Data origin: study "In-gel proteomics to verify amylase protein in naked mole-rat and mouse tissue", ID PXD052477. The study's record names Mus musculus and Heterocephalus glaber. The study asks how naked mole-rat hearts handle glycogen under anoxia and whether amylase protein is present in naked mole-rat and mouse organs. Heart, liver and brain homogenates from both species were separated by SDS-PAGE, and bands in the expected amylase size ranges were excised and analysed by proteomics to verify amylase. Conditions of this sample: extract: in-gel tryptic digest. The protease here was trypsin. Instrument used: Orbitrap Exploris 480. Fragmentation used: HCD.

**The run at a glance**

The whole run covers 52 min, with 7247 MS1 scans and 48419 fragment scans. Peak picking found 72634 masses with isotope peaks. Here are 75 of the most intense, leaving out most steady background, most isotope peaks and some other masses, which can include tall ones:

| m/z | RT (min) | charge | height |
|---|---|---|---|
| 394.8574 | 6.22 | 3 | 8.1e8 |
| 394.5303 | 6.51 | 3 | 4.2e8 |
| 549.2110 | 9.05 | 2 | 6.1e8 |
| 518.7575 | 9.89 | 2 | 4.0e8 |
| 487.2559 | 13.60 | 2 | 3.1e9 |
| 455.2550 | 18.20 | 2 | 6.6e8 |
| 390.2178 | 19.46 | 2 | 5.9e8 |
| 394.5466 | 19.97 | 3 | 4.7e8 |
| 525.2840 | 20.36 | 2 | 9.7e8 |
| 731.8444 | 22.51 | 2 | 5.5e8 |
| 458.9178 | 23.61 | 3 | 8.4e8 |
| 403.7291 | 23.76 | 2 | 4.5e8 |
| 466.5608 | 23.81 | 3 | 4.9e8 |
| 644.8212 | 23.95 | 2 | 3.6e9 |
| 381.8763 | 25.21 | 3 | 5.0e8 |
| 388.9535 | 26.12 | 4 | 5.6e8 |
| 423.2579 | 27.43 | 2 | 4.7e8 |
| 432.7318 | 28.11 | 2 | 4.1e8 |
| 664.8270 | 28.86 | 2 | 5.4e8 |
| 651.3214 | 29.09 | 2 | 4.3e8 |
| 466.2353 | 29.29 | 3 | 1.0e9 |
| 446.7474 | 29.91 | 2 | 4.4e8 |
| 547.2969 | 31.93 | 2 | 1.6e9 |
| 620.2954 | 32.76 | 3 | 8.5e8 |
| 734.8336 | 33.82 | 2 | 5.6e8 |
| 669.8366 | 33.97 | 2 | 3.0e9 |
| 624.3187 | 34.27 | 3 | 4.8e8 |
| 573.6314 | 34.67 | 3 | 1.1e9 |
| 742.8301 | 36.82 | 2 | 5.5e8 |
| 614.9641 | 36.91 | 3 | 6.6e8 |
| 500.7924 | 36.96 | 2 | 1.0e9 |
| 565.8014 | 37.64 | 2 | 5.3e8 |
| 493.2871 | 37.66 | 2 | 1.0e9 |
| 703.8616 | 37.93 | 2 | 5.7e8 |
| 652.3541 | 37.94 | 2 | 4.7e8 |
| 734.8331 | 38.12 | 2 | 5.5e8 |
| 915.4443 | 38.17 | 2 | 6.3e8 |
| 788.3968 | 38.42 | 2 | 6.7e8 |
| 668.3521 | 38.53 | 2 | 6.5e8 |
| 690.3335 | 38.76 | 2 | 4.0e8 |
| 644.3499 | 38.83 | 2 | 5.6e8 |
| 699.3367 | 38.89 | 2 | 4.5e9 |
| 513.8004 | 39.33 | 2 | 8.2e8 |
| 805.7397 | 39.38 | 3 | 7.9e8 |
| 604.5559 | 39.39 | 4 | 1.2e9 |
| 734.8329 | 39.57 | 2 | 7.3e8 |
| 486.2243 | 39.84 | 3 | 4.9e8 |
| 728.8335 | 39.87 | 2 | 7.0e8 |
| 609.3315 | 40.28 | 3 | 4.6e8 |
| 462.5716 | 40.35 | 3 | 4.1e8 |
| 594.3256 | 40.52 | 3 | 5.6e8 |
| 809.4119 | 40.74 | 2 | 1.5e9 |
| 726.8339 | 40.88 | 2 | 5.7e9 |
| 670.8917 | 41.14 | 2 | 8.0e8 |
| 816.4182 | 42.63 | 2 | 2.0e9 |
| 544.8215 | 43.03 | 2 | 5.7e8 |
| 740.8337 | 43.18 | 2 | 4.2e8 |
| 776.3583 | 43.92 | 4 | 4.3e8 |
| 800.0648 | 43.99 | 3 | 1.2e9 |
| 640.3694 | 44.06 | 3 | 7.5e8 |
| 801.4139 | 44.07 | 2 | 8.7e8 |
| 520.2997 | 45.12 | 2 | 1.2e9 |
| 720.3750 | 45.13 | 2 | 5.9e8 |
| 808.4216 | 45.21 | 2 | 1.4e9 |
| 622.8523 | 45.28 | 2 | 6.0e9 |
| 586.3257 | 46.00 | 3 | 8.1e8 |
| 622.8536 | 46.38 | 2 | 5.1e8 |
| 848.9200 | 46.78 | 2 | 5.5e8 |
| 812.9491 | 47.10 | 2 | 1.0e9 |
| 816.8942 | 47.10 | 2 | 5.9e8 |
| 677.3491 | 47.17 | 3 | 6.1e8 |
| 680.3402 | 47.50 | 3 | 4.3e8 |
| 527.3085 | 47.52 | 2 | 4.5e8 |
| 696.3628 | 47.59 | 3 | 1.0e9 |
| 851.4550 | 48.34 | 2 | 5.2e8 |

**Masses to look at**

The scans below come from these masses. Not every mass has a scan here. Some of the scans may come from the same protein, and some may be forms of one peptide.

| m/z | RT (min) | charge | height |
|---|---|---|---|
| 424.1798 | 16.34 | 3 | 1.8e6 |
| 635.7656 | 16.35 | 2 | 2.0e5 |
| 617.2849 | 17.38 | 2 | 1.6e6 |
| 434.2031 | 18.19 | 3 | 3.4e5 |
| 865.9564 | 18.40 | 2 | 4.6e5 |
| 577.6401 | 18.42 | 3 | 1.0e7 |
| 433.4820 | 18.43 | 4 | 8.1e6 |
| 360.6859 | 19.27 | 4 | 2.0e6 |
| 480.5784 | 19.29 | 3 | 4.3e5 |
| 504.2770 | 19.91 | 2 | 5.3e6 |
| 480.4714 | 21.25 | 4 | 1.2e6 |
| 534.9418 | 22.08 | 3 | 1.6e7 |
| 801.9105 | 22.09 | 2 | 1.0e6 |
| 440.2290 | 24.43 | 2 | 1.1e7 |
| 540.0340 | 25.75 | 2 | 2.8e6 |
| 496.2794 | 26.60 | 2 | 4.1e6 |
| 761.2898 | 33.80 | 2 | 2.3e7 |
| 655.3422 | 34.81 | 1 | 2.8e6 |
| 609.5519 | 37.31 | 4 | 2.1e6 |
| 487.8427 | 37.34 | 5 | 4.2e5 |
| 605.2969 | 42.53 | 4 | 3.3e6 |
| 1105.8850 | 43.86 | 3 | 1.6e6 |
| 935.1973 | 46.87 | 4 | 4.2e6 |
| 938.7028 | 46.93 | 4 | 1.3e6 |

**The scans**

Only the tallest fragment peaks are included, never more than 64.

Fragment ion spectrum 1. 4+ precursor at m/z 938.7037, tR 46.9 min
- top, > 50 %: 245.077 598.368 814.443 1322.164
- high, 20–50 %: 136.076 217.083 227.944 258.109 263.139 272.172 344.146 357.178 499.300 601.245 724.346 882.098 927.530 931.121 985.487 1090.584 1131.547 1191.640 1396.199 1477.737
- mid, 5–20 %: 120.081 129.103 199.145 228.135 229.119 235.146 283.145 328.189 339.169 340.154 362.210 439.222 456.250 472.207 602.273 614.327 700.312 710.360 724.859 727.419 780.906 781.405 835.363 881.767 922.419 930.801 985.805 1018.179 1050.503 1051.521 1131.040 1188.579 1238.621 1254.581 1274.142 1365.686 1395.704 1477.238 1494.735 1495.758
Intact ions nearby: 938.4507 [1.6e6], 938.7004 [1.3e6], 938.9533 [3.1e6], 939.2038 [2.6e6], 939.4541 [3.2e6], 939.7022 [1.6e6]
Plausible peptides:
1. DEVQEVVYFPAVDHDAESKVEC(pam)TYISIDQVPR [90%]
Labelled peaks: imm. F 120.081, imm. Y 136.076, internal VV 199.145, a2+ 217.083, internal VQ 228.135, internal EV 229.119, internal VY-CO 235.146, b2+ 245.077, internal QE 258.109, internal VY 263.139, y2+ 272.172, internal EVV 328.189, internal EVQ-H2O 339.169, b3+ 344.146, internal EVQ 357.178, internal VVY 362.210, internal VQEV 456.250, b4+ 472.207, y4+ 499.300, b5+ 601.245, y5+ 614.327, b6+ 700.312, y6+ 727.419, y7+ 814.443, y23+++ 881.767, y23+++ iso1 882.098, y8+ 927.530, y24+++ 930.801, y26+++ 1018.179, y9+ 1090.584, y19++ 1131.040, y19++ iso1 1131.547, y20++ 1188.579, y10+ 1191.640, y23++ 1322.164, y11+ 1365.686, y12+ 1494.735

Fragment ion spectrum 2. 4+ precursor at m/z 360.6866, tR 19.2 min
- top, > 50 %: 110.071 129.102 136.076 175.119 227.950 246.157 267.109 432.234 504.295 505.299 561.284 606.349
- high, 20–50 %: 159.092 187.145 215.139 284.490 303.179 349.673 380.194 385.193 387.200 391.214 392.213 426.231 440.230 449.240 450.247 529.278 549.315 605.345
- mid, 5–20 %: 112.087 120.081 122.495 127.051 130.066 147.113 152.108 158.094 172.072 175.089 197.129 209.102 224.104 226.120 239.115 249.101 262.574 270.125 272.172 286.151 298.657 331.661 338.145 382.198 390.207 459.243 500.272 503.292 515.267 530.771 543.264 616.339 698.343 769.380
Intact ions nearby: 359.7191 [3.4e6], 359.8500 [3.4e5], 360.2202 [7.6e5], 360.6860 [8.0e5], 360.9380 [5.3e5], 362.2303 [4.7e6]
Plausible peptides:
1. HELYKAHEWAR [99%]
Labelled peaks: imm. H 110.071, imm. R-NH3 112.087, imm. Y 136.076, y1-NH3+ 158.094, imm. W 159.092, y1+ 175.119, a2+ 239.115, y2+ 246.157, b2-H2O+ 249.101, b2+ 267.109, internal AHE 338.145, y5++ 349.673, b3+ 380.194, y6++ 385.193, y3+ 432.234, b7++ 440.230, y7++ 449.240, y8++ 530.771, b4+ 543.264, y4+ 561.284, y5+ 698.343, y6+ 769.380

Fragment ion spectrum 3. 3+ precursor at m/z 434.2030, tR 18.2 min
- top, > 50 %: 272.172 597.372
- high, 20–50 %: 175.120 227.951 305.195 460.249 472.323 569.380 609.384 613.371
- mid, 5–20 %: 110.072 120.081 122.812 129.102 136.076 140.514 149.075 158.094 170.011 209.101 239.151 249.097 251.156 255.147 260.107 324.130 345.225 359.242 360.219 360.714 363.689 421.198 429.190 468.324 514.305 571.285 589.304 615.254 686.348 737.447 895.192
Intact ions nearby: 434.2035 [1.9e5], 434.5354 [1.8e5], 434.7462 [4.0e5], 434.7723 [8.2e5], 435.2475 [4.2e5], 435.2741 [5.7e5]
Plausible peptides:
1. YQHADPEDAVR [99%]
Labelled peaks: imm. H 110.072, imm. Y 136.076, y1-NH3+ 158.094, y1+ 175.120, internal HAD 324.130, y3+ 345.225, b3+ 429.190, y4+ 460.249, y5-H2O+ 571.285, b5+ 615.254, y6+ 686.348
Likely interfering peptide: MQHLIAR [z=2] - b2+ 260.107, y3+ 359.242, y4+ 472.323, y5+ 609.384, y6+ 737.447

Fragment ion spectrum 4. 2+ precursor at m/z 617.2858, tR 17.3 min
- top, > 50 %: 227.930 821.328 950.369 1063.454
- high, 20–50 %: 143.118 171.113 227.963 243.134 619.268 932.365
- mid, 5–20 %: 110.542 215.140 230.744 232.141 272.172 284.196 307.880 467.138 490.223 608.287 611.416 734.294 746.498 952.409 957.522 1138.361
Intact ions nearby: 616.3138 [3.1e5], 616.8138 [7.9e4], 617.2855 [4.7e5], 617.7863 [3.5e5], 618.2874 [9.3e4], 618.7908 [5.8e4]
Plausible peptides:
1. AVIESDEEQ(deam)GR [98%]
Labelled peaks: a2+ 143.118, b2+ 171.113, internal IE-CO 215.140, y2+ 232.141, internal IE 243.134, b3+ 284.196, y4+ 490.223, y5+ 619.268, y6+ 734.294, y7+ 821.328, y8-H2O+ 932.365, y8+ 950.369, y9+ 1063.454

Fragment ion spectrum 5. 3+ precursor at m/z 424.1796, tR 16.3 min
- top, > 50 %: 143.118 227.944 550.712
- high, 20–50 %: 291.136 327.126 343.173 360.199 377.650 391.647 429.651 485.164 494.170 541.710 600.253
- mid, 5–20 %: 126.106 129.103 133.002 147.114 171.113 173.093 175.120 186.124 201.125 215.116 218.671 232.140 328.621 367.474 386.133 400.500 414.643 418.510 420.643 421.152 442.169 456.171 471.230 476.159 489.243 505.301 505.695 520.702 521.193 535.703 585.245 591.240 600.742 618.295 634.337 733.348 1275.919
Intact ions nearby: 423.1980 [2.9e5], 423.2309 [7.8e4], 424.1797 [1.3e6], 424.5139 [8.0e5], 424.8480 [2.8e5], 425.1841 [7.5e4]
Plausible peptides:
1. AVIESDEEQGR with a calcium ion in place of two protons (+37.947 Da); the site is not settled [90%]
Labelled peaks: a2+ 143.118, b2+ 171.113, y1+ 175.120, y2-NH3+ 215.116, y2+ 232.140, y3-NH3+ 343.173, y3+ 360.199, y6++ 386.133, y10+++ 400.500, parent-NH3+++ 418.510, y7-H2O++ 420.643, y7++ 429.651, y4-H2O+ 471.230, y8-H2O++ 485.164, y4+ 489.243, y8++ 494.170, y9-H2O++ 541.710, y9++ 550.712, y10-H2O++ 591.240, y10++ 600.253, y5+ 618.295

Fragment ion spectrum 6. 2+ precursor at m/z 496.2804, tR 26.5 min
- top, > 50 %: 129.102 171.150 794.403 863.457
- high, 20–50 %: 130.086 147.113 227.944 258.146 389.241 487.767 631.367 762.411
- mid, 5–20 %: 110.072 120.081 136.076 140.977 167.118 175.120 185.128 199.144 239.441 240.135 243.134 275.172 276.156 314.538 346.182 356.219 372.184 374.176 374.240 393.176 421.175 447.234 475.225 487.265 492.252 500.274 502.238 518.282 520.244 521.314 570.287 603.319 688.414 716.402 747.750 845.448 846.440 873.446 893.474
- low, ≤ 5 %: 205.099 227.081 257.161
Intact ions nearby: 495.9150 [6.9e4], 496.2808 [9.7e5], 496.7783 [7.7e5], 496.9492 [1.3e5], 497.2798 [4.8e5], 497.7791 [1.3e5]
Plausible peptides:
1. KTMLELEK [99%]
Labelled peaks: y1-H2O+ 129.102, y1-NH3+ 130.086, y1+ 147.113, y2-H2O+ 258.146, y2+ 276.156, internal TML 346.182, internal LEL 356.219, internal MLE 374.176, y3+ 389.241, internal TMLE 475.225, parent-NH3++ 487.767, y4-H2O+ 500.274, y4+ 518.282, b5+ 603.319, y5+ 631.367, b6+ 716.402, y6+ 762.411, b7+ 845.448, y7+ 863.457
Likely interfering peptide: VVGSEFVQK [z=2] - b2+ 199.144, y2+ 275.172, y3+ 374.240, y7+ 794.403, b8+ 846.440, y8+ 893.474

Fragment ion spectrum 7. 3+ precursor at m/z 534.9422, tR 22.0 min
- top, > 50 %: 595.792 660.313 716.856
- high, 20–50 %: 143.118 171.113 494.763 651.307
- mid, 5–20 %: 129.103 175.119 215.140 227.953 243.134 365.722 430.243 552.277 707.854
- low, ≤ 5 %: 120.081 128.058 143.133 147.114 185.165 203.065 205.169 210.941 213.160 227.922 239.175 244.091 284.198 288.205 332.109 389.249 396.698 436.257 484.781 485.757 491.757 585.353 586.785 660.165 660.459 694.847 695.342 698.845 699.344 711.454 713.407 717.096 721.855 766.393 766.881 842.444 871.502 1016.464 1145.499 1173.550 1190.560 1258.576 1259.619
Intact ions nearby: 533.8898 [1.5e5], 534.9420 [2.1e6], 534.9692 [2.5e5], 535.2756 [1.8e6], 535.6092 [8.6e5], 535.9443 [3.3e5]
Relative to scan 5, this peptide measures about 332.29 Da heavier. The peaks in common include scan 5's b2+ and y1+. Shifted by that mass, divided by the ion's charge: that scan's y6++ to 552.277 (y9++ here), y7++ to 595.792 (y10++ here), y8++ to 660.313 (y11++ here), y9++ to 716.856 (y12++ here), y10++ to 766.393 (y13++ here).
Plausible peptides:
1. AVIESDEEQGRTLR [99%]
Labelled peaks: a2+ 143.118, b2+ 171.113, y1+ 175.119, internal VI-CO 185.165, internal SD 203.065, internal VI 213.160, internal TL 215.140, internal IE 243.134, b3+ 284.198, y2+ 288.205, internal ESD 332.109, y6++ 365.722, y3+ 389.249, y7++ 430.243, y8-H2O++ 485.757, y8++ 494.763, y9++ 552.277, y5-NH3+ 585.353, y10-H2O++ 586.785, y10++ 595.792, y11-H2O++ 651.307, y11++ 660.313, y12-H2O++ 707.854, y6-NH3+ 713.407, y12++ 716.856, y13++ 766.393, y7-NH3+ 842.444, y10-NH3+ 1173.550

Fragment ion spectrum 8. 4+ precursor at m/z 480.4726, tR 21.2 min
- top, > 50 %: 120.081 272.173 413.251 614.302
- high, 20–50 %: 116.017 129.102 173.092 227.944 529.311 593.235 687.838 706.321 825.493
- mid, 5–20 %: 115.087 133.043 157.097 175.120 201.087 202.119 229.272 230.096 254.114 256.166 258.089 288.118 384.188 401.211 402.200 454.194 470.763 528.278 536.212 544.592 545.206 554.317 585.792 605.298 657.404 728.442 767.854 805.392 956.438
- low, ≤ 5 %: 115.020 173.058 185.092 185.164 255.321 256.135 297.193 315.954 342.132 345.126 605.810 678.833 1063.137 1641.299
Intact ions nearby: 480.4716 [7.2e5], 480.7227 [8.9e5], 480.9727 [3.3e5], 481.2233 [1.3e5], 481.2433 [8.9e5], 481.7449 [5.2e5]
Plausible peptides:
1. AQ(deam)SPC(cam)FGDDDPAKKEPR [98%]
Labelled peaks: imm. F 120.081, imm. C(cam) 133.043, internal SP-CO 157.097, internal GD 173.058, a2+ 173.092, y1+ 175.120, internal SP 185.092, b2+ 201.087, internal PC(cam)-CO 230.096, internal PC(cam) 258.089, y2+ 272.173, b3+ 288.118, internal PAK 297.193, y3-NH3+ 384.188, y3+ 401.211, y7++ 413.251, y8++ 470.763, y9++ 528.278, y4+ 529.311, y14+++ 544.592, b5+ 545.206, y10++ 585.792, y11-H2O++ 605.298, y11++ 614.302, y5+ 657.404, y12-H2O++ 678.833, y12++ 687.838, y6+ 728.442, y13++ 767.854, y7+ 825.493

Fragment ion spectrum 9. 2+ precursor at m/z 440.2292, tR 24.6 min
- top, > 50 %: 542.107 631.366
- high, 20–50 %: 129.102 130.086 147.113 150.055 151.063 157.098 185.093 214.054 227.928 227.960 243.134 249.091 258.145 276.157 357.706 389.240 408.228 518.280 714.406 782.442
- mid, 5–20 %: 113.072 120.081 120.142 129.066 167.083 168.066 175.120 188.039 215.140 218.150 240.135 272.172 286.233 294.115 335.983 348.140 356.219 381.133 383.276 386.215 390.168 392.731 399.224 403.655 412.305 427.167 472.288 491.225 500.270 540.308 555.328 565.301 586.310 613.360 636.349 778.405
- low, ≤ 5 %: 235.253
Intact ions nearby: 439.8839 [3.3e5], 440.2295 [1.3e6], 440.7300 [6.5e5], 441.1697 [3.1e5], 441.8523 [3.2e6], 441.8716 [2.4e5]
Against scan 6, the neutral mass is about 112.10 Da lighter. The peaks in common include that scan's y1+, y2+, y3+, y4+ and y5+. Shifted by that mass: scan 6's b5+ to 491.225 (b4+ here).
Plausible peptides:
1. TM(ox)LELEK [99%]
Labelled peaks: y1-H2O+ 129.102, y1-NH3+ 130.086, y1+ 147.113, b2-CH4SO+ 185.093, b2+ 249.091, y2-H2O+ 258.145, y2+ 276.157, internal LEL 356.219, y3+ 389.240, internal M(ox)LE 390.168, parent-CH4SO++ 408.228, b4+ 491.225, y4-H2O+ 500.270, y4+ 518.280, b5-CH4SO+ 540.308, y5-H2O+ 613.360, y5+ 631.366, y6-CH4SO+ 714.406, y6+ 778.405

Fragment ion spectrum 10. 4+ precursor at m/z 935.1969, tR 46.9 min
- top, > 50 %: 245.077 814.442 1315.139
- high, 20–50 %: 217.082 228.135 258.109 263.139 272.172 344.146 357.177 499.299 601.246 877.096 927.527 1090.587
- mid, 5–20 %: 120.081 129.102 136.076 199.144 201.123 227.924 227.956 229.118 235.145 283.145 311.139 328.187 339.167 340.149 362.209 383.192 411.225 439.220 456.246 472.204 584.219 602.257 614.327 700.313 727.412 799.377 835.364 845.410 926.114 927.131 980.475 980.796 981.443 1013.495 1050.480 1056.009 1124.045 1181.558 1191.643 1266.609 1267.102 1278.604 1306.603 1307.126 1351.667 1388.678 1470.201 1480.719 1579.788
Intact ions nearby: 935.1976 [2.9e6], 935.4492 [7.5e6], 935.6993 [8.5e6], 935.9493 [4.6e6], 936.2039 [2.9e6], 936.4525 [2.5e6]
Compared with scan 1, the neutral mass is about 14.03 Da lighter. Shared peaks include scan 1's y2+, y4+, y5+, y6+, y7+, y8+, y9+ and y10+. Moved by the same mass, divided by the ion's charge: scan 1's y11+ to 1351.667, y12+ to 1480.719, y19++ to 1124.045, y20++ to 1181.558, y23++ to 1315.139.
Plausible peptides:
1. DEVQEVVYFPAVDHDAESKVEC(cam)TYISIDQVPR [99%]
Labelled peaks: imm. F 120.081, imm. Y 136.076, internal VV 199.144, internal IS 201.123, a2+ 217.082, internal VQ 228.135, internal EV 229.118, internal VY-CO 235.145, b2+ 245.077, internal QE 258.109, internal VY 263.139, y2+ 272.172, internal YF-CO 283.145, internal YF 311.139, internal EVV 328.187, internal EVQ-H2O 339.167, b3+ 344.146, internal EVQ 357.177, internal VVY 362.209, internal PAVD 383.192, internal VQEV 456.246, b4+ 472.204, y4+ 499.299, b5-NH3+ 584.219, b5+ 601.246, y5+ 614.327, b6+ 700.313, y6+ 727.412, b7+ 799.377, y7+ 814.442, y23+++ 877.096, y24+++ 926.114, y8+ 927.527, y25+++ 980.475, y26+++ 1013.495, y9+ 1090.587, y19++ 1124.045, y20++ 1181.558, y10+ 1191.643, y22++ 1266.609, y22++ iso1 1267.102, y23-NH3++ 1306.603, y23++ 1315.139, y11+ 1351.667, y24++ 1388.678, y25++ 1470.201, y12+ 1480.719, y13+ 1579.788

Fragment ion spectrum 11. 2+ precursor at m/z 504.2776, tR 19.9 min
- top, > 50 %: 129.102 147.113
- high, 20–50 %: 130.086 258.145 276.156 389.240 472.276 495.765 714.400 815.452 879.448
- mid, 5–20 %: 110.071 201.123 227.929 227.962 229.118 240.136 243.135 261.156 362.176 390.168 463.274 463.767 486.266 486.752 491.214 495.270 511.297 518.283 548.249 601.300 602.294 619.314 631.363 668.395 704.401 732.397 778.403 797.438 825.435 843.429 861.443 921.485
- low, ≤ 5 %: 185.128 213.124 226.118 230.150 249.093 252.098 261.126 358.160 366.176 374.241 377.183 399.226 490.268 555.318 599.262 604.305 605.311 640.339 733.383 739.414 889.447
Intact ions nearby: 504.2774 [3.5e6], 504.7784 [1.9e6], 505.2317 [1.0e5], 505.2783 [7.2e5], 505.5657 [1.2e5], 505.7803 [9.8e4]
Against scan 6, this peptide measures about 15.99 Da heavier. Shared peaks include scan 6's y1+, y2+, y3+, y4+ and y5+. Moved by the same mass: scan 6's b5+ to 619.314, b6+ to 732.397, b7+ to 861.443, y6+ to 778.403, y7+ to 879.448.
Plausible peptides:
1. KTM(ox)LELEK [99%]
Labelled peaks: y1-H2O+ 129.102, y1-NH3+ 130.086, y1+ 147.113, b2-NH3+ 213.124, b2+ 230.150, internal LE 243.135, internal TM(ox) 249.093, y2-H2O+ 258.145, internal M(ox)L 261.126, y2+ 276.156, internal TM(ox)L 362.176, b3+ 377.183, y3+ 389.240, internal M(ox)LE 390.168, parent-CH4SO++ 472.276, b4+ 490.268, internal TM(ox)LE 491.214, parent-H2O++ 495.270, parent-NH3++ 495.765, y4+ 518.283, b5-CH4SO+ 555.318, b5-H2O+ 601.300, b5+ 619.314, y5+ 631.363, b6-CH4SO+ 668.395, a6+ 704.401, y6-CH4SO+ 714.400, b6+ 732.397, y6+ 778.403, b7-CH4SO+ 797.438, y7-CH4SO+ 815.452, b7-H2O+ 843.429, b7+ 861.443, y7+ 879.448

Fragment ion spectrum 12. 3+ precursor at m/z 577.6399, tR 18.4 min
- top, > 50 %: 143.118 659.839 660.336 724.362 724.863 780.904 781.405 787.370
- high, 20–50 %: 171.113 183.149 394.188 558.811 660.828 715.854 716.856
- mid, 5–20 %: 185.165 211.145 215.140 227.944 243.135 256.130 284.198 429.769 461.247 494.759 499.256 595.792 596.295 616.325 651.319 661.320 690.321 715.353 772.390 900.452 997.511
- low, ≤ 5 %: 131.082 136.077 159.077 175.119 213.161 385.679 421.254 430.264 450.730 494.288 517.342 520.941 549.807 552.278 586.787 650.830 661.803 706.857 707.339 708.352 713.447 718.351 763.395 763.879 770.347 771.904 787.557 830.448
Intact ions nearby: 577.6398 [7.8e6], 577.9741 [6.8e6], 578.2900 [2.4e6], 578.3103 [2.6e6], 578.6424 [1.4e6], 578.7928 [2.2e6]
Against scan 7, the neutral mass is about 128.09 Da heavier. Shared peaks include that scan's b2+ and b3+. Moved by the same mass, divided by the ion's charge: that scan's y3+ to 517.342 (y4+ here), y6++ to 429.769 (y7++ here), y7++ to 494.288 (y8++ here), y8++ to 558.811 (y9++ here), y9++ to 616.325 (y10++ here).
Plausible peptides:
1. AVIESDEEQGRTLRK [99%]
Labelled peaks: a2+ 143.118, b2+ 171.113, b3+ 284.198, y7-NH3++ 421.254, y7++ 429.769, y8++ 494.288, y4+ 517.342, y13+++ 520.941, y9-H2O++ 549.807, y9++ 558.811, y10++ 616.325, y11-H2O++ 650.830, y11++ 659.839, y11++ iso1 660.336, y6-NH3+ 713.447, y12-H2O++ 715.353, y12-NH3++ 715.854, y12++ 724.362, y12++ iso1 724.863, y13-H2O++ 771.904, y13-NH3++ 772.390, y13++ 780.904, y13++ iso1 781.405
Likely interfering peptide: SAPLPNDSQAR [z=2] - b2+ 159.077, y1+ 175.119, b3+ 256.130, y4+ 461.247, y6+ 690.321, y7+ 787.370, y8+ 900.452, y9+ 997.511

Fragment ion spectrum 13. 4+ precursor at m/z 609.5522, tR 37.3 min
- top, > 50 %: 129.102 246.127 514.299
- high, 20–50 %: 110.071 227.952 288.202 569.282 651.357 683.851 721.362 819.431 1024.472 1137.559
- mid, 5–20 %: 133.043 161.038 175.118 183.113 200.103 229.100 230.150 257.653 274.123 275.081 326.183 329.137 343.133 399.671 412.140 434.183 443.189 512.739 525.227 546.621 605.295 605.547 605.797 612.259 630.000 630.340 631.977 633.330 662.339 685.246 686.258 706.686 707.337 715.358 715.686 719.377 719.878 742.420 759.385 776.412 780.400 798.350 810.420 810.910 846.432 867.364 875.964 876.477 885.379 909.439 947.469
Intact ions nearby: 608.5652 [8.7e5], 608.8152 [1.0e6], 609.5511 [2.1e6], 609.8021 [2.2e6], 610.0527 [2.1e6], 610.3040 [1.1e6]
Plausible peptides:
1. C(cam)IC(cam)NHLSLATKLDEEHPELR [99%]
Labelled peaks: imm. H 110.071, a1+ 133.043, y1+ 175.118, internal TK 230.150, a2+ 246.127, y4++ 257.653, b2+ 274.123, internal C(cam)N 275.081, y2+ 288.202, y5++ 326.183, b5++ 343.133, b6++ 399.671, internal C(cam)NH 412.140, b7-H2O++ 434.183, b7++ 443.189, y8++ 512.739, y4+ 514.299, internal IC(cam)NH 525.227, y14+++ 546.621, y9++ 569.282, parent-NH3++++ 605.295, parent-NH3++++ iso1 605.547, parent-NH3++++ iso2 605.797, y16+++ 630.000, y16+++ iso1 630.340, y10++ 633.330, y5+ 651.357, y11++ 683.851, b5+ 685.246, y12++ 719.377, y12++ iso1 719.878, y18+++ 721.362, y6+ 780.400, b6+ 798.350, y14-H2O++ 810.420, y14-NH3++ 810.910, y14++ 819.431, b7-H2O+ 867.364, y15++ 875.964, b7+ 885.379, y7+ 909.439, y8+ 1024.472, y9+ 1137.559

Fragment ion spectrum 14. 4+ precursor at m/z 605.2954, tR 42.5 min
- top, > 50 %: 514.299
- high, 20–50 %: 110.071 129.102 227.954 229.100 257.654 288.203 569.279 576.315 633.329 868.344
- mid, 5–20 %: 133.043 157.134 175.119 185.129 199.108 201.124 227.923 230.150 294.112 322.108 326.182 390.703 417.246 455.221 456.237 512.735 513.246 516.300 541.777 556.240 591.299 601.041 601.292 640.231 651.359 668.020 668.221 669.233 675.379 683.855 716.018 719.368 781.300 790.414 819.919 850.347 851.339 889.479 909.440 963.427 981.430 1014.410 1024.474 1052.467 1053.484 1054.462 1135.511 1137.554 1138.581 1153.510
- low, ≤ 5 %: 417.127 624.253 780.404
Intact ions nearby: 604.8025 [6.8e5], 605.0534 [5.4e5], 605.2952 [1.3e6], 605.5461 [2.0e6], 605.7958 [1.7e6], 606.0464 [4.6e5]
Compared with scan 13, the neutral mass is about 17.03 Da lighter. The peaks in common include that scan's y7+, y8+, y8++, y9+, y9++, y10++, y11++ and y12++. Moved by the same mass: scan 13's b5+ to 668.221, b7+ to 868.344.
Plausible peptides:
1. C(pyrocam)IC(cam)NHLSLATKLDEEHPELR [70%]
Labelled peaks: imm. H 110.071, imm. C(cam) 133.043, internal LA-CO 157.134, y1+ 175.119, internal LA 185.129, internal LS 201.124, a2+ 229.100, internal TK 230.150, y4++ 257.654, y2+ 288.203, y5++ 326.182, y6++ 390.703, b3+ 417.127, y3+ 417.246, y7++ 455.221, y11+++ 456.237, y8++ 512.735, y4+ 514.299, y9++ 569.279, parent-NH3++++ 601.041, parent-NH3++++ iso1 601.292, y10++ 633.329, a5+ 640.231, y5+ 651.359, y17+++ 668.020, b5+ 668.221, y11++ 683.855, y12++ 719.368, y6+ 780.404, b7+ 868.344, y7+ 909.440, b8-H2O+ 963.427, b8+ 981.430, y8+ 1024.474, b9+ 1052.467, b10-H2O+ 1135.511, y9+ 1137.554, b10+ 1153.510

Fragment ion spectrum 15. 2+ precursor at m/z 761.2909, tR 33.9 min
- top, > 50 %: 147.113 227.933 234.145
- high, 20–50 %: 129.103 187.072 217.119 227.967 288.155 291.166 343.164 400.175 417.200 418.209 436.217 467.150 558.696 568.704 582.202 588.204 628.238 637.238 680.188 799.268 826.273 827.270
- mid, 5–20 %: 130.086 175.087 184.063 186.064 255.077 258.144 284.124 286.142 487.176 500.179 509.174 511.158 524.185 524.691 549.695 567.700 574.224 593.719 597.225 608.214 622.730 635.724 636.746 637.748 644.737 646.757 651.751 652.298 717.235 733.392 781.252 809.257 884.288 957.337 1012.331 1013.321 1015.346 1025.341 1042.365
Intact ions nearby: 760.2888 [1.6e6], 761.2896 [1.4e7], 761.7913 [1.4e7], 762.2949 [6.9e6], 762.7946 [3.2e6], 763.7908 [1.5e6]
Plausible peptides: no peptide assigned

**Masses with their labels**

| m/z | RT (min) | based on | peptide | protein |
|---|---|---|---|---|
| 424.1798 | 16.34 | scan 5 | AVIESDEEQGR plus a calcium ion in place of two protons (+37.947 Da), site not determined | Scrn1 |
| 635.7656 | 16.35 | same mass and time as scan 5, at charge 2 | AVIESDEEQGR with a calcium ion in place of two protons (+37.947 Da) (unlocalised) | Scrn1 |
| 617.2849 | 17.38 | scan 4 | AVIESDEEQ(deam)GR | Scrn1 |
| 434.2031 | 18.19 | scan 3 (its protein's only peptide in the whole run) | YQHADPEDAVR | Napepld (rests on one peptide) |
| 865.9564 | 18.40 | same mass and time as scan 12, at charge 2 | AVIESDEEQGRTLRK | Scrn1 |
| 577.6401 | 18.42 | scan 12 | AVIESDEEQGRTLRK | Scrn1 |
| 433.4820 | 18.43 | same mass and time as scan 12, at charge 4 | AVIESDEEQGRTLRK | Scrn1 |
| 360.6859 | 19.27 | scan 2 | HELYKAHEWAR | Scrn1 |
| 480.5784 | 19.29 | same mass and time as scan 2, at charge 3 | HELYKAHEWAR | Scrn1 |
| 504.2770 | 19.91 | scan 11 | KTM(ox)LELEK | Scrn1 |
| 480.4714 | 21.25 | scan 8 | AQ(deam)SPC(cam)FGDDDPAKKEPR | Scrn1 |
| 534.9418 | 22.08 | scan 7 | AVIESDEEQGRTLR | Scrn1 |
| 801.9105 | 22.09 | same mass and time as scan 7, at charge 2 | AVIESDEEQGRTLR | Scrn1 |
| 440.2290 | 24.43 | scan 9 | TM(ox)LELEK | Scrn1 |
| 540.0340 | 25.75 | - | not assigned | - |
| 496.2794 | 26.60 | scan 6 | KTMLELEK | Scrn1 |
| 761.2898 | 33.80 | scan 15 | not assigned | - |
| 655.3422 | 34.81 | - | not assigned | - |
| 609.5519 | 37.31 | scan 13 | C(cam)IC(cam)NHLSLATKLDEEHPELR | Scrn1 |
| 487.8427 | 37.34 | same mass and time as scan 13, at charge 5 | C(cam)IC(cam)NHLSLATKLDEEHPELR | Scrn1 |
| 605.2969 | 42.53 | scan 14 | C(pyrocam)IC(cam)NHLSLATKLDEEHPELR (uncertain) | Scrn1, if the peptide is right |
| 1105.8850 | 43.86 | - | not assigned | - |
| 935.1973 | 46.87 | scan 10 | DEVQEVVYFPAVDHDAESKVEC(cam)TYISIDQVPR | Scrn1 |
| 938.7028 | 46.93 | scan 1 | DEVQEVVYFPAVDHDAESKVEC(pam)TYISIDQVPR | Scrn1 |

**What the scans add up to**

- Scans 1, 2, 4, 5, 6, 7, 8, 9, 10, 11, 12 and 13: 9 peptides of Secernin-1 (Scrn1, Q9CZC8, Mus musculus). These scans cover residues 33-64, 186-205, 320-336 and 345-377 of its 414 residues. Scan 14 may belong here too.